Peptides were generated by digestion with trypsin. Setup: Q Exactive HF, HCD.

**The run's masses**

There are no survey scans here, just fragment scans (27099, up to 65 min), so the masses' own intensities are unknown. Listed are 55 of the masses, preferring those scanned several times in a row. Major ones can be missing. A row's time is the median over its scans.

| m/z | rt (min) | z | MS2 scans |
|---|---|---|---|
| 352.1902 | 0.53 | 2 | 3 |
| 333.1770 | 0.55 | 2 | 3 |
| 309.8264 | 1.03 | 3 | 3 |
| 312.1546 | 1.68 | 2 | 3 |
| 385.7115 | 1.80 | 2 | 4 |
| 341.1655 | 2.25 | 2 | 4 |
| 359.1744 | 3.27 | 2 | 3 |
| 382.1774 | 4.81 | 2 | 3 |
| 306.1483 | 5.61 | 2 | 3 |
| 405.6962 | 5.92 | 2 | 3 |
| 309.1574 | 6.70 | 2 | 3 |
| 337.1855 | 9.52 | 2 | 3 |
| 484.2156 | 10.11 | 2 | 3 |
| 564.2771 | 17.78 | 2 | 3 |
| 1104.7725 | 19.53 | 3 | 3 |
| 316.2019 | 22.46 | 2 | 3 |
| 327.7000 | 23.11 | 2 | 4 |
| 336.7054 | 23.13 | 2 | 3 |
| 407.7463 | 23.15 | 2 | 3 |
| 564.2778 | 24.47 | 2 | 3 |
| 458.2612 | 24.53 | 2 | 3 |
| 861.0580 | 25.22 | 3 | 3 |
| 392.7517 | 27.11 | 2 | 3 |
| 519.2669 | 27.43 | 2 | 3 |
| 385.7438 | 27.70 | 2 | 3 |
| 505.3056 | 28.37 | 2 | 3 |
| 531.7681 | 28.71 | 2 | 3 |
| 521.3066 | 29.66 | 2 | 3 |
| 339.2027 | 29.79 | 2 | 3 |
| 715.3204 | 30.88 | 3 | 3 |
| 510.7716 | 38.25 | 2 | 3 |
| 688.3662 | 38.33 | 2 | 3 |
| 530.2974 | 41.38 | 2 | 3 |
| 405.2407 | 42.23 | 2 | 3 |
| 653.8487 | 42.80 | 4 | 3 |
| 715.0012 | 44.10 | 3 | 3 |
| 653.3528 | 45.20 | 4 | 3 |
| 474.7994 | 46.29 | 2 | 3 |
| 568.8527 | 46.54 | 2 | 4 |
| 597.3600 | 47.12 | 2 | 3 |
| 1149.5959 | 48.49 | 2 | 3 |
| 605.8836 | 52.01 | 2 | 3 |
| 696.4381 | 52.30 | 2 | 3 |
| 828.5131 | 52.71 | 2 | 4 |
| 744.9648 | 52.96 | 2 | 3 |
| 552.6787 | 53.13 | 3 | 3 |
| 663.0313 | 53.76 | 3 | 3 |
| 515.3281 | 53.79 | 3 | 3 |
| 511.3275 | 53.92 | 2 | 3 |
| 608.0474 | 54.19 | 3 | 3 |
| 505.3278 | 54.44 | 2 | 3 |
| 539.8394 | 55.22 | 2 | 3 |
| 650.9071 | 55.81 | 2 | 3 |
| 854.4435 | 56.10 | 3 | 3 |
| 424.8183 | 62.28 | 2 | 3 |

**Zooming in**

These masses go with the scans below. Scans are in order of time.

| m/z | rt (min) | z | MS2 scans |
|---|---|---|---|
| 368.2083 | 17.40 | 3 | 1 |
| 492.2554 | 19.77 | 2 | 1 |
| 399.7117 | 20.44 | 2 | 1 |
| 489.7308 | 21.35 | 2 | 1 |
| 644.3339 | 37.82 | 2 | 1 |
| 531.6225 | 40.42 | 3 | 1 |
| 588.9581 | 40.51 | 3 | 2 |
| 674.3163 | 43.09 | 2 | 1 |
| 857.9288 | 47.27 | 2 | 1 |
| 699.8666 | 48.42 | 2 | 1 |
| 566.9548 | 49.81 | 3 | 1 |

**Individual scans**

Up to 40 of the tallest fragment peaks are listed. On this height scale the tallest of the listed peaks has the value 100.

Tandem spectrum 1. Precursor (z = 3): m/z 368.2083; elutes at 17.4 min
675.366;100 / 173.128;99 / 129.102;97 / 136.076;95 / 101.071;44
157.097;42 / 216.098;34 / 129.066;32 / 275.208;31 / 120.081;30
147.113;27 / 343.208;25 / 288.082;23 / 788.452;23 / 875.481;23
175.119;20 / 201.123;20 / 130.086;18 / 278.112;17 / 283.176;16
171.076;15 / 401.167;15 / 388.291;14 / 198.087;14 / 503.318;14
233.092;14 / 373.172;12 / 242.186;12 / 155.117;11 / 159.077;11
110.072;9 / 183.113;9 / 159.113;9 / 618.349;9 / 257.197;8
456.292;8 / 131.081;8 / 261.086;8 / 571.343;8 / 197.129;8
Peptide call: VGASIGDDLKK
ID confidence: almost certain
Alternative assignments: none
Interpreted peaks: a2 = 129.102 | y1-NH3 = 130.086 | y1 = 147.113 | b2 = 157.097 | int. GAS-H2O = 198.087 | int. GAS = 216.098 | y2-H2O = 257.197 | y2 = 275.208 | int. GDD = 288.082 | int. SIGD = 373.172 | y3 = 388.291 | int. IGDD = 401.167 | y4 = 503.318 | y5 = 618.349 | y6 = 675.366 | y7 = 788.452 | y8 = 875.481

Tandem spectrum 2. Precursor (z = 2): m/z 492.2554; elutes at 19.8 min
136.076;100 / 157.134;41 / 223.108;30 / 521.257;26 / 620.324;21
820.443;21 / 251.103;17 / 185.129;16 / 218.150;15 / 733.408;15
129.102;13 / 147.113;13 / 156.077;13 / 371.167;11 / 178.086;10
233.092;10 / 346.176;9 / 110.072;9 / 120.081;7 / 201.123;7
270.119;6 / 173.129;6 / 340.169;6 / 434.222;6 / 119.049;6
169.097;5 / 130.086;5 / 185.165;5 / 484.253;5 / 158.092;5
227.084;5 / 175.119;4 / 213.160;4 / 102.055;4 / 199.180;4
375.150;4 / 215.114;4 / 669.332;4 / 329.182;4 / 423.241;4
Peptide call: YSLVSSEAK
ID confidence: almost certain
Alternative assignments: none
Interpreted peaks: imm(E) = 102.055 | y1-H2O = 129.102 | y1-NH3 = 130.086 | imm(Y) = 136.076 | y1 = 147.113 | int. LV-CO = 185.165 | y2-NH3 = 201.123 | int. LV = 213.160 | y2 = 218.150 | a2 = 223.108 | b2-H2O = 233.092 | b2 = 251.103 | y3-H2O = 329.182 | b3-H2O = 346.176 | int. SSEA = 375.150 | y4 = 434.222 | y5 = 521.257 | y6 = 620.324 | y7 = 733.408 | y8 = 820.443

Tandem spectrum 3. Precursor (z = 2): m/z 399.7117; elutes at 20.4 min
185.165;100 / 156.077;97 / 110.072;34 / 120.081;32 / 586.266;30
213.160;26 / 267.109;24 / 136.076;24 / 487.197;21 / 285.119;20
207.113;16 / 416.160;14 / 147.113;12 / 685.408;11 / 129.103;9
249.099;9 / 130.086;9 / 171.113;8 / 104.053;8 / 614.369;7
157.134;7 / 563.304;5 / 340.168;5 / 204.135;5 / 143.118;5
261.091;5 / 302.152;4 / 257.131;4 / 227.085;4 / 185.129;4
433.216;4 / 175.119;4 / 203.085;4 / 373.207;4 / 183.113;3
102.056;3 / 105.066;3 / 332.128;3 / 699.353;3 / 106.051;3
Peptide call: VIVAMEH
ID confidence: almost certain
Alternative assignments: none
Interpreted peaks: imm(E) = 102.056 | imm(M) = 104.053 | imm(H) = 110.072 | int. VA-CO = 143.118 | y1 = 156.077 | int. VA = 171.113 | a2 = 185.165 | int. AM = 203.085 | b2 = 213.160 | int. ME = 261.091 | y2-H2O = 267.109 | y2 = 285.119 | int. VAM = 302.152 | int. AME = 332.128 | y3 = 416.160 | y4 = 487.197 | y5 = 586.266 | y6 = 699.353

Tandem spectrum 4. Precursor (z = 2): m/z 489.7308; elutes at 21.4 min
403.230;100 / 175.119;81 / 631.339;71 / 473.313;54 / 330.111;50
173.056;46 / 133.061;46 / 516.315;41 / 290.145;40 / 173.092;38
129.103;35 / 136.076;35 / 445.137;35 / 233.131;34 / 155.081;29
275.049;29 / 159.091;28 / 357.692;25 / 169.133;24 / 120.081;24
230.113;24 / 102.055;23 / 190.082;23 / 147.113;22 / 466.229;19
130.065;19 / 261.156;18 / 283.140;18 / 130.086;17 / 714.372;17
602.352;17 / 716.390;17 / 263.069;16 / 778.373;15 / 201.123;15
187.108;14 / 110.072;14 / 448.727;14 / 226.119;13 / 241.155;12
Peptide call: EAM[+15.9949]DILDR
ID confidence: almost certain
Alternative assignments: none
Interpreted peaks: a1 = 102.055 | a2 = 173.092 | y1 = 175.119 | int. M[+15.9949]D = 263.069 | y2 = 290.145 | b3-H2O = 330.111 | y3 = 403.230 | b4-H2O = 445.137 | y4 = 516.315 | y5 = 631.339 | y6-CH4SO = 714.372 | y6 = 778.373

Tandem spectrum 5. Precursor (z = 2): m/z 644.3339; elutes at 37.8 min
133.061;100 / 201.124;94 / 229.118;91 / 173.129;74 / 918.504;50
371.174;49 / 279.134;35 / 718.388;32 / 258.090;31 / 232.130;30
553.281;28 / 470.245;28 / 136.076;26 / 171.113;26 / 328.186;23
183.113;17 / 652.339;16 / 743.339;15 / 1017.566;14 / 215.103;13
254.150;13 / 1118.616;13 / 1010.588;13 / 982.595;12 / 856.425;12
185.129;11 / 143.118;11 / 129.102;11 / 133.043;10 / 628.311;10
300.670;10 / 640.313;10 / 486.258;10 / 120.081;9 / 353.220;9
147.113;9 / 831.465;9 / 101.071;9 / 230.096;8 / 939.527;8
Peptide call: VEVASPC[+57.0215]LVTVN
ID confidence: almost certain
Alternative assignments: none
Interpreted peaks: imm(C(cam)) = 133.043 | y1 = 133.061 | a2 = 201.124 | y2-NH3 = 215.103 | b2 = 229.118 | y2 = 232.130 | b3 = 328.186 | int. PC[+57.0215]L = 371.174 | int. PC[+57.0215]LV = 470.245 | b5 = 486.258 | b7 = 743.339 | b8 = 856.425

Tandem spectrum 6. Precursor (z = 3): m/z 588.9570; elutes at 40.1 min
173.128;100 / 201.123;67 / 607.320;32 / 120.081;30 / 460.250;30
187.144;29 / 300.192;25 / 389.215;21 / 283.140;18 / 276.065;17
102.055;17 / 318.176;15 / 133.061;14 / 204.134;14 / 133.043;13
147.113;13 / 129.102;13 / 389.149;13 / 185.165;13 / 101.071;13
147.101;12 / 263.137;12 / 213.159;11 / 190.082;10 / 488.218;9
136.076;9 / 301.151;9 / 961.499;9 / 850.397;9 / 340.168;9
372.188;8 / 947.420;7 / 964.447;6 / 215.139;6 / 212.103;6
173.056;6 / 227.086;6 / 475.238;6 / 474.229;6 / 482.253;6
Peptide call: TVVLC[+57.0215]DINNEFAANGK
ID confidence: almost certain
Alternative assignments: none
Interpreted peaks: imm(E) = 102.055 | imm(F) = 120.081 | y1-H2O = 129.102 | imm(C(cam)) = 133.043 | y1 = 147.113 | a2 = 173.128 | int. VL-CO = 185.165 | b2 = 201.123 | y2 = 204.134 | int. VL = 213.159 | int. C[+57.0215]D = 276.065 | b3 = 300.192 | y3-NH3 = 301.151 | y3 = 318.176 | y4-NH3 = 372.188 | int. LC[+57.0215]D = 389.149 | y4 = 389.215 | y5 = 460.250 | int. VLC[+57.0215]D = 488.218 | y6 = 607.320 | y8 = 850.397 | y9-NH3 = 947.420 | y9 = 964.447

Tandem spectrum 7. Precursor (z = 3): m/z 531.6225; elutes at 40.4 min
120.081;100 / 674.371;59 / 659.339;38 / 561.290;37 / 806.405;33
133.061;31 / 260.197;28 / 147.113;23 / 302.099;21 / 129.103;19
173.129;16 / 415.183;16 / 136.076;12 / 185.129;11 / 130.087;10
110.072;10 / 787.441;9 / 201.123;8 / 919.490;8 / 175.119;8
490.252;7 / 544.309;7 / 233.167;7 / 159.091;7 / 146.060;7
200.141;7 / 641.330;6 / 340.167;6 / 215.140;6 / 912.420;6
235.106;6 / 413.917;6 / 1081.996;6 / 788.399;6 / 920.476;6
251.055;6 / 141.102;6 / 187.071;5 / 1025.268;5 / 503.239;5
Peptide call: KATTAADFIIADDLK
ID confidence: almost certain
Alternative assignments: none
Interpreted peaks: imm(F) = 120.081 | y1-H2O = 129.103 | y1-NH3 = 130.087 | y1 = 147.113 | int. IA = 185.129 | int. AD = 187.071 | b2 = 200.141 | y2 = 260.197 | int. ADD = 302.099 | int. IADD = 415.183 | y4 = 490.252 | b6 = 544.309 | y5 = 561.290 | b7-H2O = 641.330 | b7 = 659.339 | y6 = 674.371 | b8-H2O = 788.399 | b8 = 806.405 | b9 = 919.490

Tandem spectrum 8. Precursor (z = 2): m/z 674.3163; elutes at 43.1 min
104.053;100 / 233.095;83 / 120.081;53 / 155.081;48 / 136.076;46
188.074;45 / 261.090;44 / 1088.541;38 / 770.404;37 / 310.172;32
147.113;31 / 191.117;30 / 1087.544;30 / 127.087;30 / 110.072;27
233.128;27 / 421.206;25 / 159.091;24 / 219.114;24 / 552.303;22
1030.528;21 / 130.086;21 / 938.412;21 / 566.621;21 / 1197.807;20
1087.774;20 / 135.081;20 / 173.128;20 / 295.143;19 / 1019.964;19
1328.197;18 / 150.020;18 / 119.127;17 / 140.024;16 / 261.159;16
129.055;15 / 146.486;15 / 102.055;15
Peptide call: MEGPYFAIEYK
ID confidence: almost certain
Alternative assignments: none
Interpreted peaks: imm(E) = 102.055 | imm(M) = 104.053 | imm(F) = 120.081 | int. GP-CO = 127.087 | y1-NH3 = 130.086 | imm(Y) = 136.076 | y1 = 147.113 | int. GP = 155.081 | int. FA-CO = 191.117 | int. FA = 219.114 | a2 = 233.095 | b2 = 261.090 | y2 = 310.172 | y3-H2O = 421.206 | y4 = 552.303 | y6 = 770.404 | y8 = 1030.528 | y9 = 1087.544 | y9 13C = 1088.541

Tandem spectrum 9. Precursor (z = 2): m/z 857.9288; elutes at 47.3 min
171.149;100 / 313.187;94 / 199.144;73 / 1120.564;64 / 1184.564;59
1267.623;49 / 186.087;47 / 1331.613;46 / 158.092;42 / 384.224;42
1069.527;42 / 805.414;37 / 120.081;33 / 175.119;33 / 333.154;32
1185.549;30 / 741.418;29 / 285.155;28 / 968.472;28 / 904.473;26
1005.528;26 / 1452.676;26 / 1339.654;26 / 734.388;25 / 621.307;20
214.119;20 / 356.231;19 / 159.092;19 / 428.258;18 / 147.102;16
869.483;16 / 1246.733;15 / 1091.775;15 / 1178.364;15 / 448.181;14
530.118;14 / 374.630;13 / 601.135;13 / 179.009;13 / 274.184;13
Peptide call: VVNAFDTYALEM[+15.9949]AVR
ID confidence: almost certain
Alternative assignments: none
Interpreted peaks: imm(F) = 120.081 | y1-NH3 = 158.092 | a2 = 171.149 | y1 = 175.119 | int. NA = 186.087 | b2 = 199.144 | int. VN = 214.119 | y2 = 274.184 | int. VNA = 285.155 | b3 = 313.187 | int. NAF = 333.154 | a4 = 356.231 | b4 = 384.224 | y4-CH4SO = 428.258 | int. NAFD = 448.181 | y5 = 621.307 | y6 = 734.388 | y7 = 805.414 | y8 = 968.472 | y9-CH4SO = 1005.528 | y9 = 1069.527 | y10-CH4SO = 1120.564 | y10 = 1184.564 | y11-CH4SO = 1267.623 | y11 = 1331.613

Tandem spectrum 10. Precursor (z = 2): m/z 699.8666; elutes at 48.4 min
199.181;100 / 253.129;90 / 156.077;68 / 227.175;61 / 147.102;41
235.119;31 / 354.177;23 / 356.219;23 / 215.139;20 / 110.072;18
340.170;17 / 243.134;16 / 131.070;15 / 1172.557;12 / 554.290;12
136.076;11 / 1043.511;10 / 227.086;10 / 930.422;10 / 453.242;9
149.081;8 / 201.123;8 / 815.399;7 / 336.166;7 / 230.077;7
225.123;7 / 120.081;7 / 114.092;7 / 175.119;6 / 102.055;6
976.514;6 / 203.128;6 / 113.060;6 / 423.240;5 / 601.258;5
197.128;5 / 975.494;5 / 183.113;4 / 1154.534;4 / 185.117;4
Peptide call: LLELDNFTVTPH
ID confidence: almost certain
Alternative assignments: none
Interpreted peaks: imm(E) = 102.055 | imm(H) = 110.072 | imm(F) = 120.081 | y1 = 156.077 | int. TV-H2O = 183.113 | a2 = 199.181 | int. TV = 201.123 | int. LE-CO = 215.139 | int. LE-H2O = 225.123 | b2 = 227.175 | int. DN = 230.077 | y2-H2O = 235.119 | int. LE = 243.134 | y2 = 253.129 | y3-H2O = 336.166 | y3 = 354.177 | b3 = 356.219 | y4 = 453.242 | y5 = 554.290 | y7 = 815.399 | y8 = 930.422 | y9 = 1043.511 | y10-H2O = 1154.534 | y10 = 1172.557

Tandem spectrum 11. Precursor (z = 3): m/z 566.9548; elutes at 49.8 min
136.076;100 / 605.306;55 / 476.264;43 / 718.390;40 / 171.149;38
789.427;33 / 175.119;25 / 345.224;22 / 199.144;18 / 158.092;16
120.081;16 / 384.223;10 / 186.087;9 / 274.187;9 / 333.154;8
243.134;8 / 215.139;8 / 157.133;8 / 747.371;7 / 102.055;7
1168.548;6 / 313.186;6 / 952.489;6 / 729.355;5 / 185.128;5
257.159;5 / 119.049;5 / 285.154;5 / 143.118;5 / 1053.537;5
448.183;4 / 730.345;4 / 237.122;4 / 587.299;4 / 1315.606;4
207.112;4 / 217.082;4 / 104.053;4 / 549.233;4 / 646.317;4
Against scan 9, the neutral mass is about 16.00 Da lighter. Shared peaks include scan 9's b2, b3, b4, y1 and y2. Shifted by that mass: scan 9's y5 to 605.306, y6 to 718.390, y7 to 789.427, y8 to 952.489, y9 to 1053.537.
Peptide call: VVNAFDTYALEMAVR
ID confidence: almost certain
Alternative assignments: none
Interpreted peaks: imm(E) = 102.055 | imm(M) = 104.053 | imm(F) = 120.081 | imm(Y) = 136.076 | int. AL-CO = 157.133 | y1-NH3 = 158.092 | a2 = 171.149 | y1 = 175.119 | int. AL = 185.128 | int. NA = 186.087 | b2 = 199.144 | int. LE-CO = 215.139 | int. DT = 217.082 | int. LE = 243.134 | y2-NH3 = 257.159 | y2 = 274.187 | int. VNA = 285.154 | b3 = 313.186 | int. NAF = 333.154 | y3 = 345.224 | b4 = 384.223 | int. NAFD = 448.183 | y4 = 476.264 | y5-H2O = 587.299 | y5 = 605.306 | b6 = 646.317 | y6 = 718.390 | b7-H2O = 729.355 | b7-NH3 = 730.345 | b7 = 747.371 | y7 = 789.427 | y8 = 952.489 | y9 = 1053.537

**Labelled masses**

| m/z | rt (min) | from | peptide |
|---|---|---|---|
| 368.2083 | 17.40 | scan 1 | VGASIGDDLKK |
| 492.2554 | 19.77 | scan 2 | YSLVSSEAK |
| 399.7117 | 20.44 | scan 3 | VIVAMEH |
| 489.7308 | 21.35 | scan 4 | EAM[+15.9949]DILDR |
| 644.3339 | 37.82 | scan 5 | VEVASPC[+57.0215]LVTVN |
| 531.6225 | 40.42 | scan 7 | KATTAADFIIADDLK |
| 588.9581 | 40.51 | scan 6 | TVVLC[+57.0215]DINNEFAANGK |
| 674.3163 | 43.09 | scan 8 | MEGPYFAIEYK |
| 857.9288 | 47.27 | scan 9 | VVNAFDTYALEM[+15.9949]AVR |
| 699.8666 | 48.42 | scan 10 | LLELDNFTVTPH |
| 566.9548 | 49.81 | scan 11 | VVNAFDTYALEMAVR |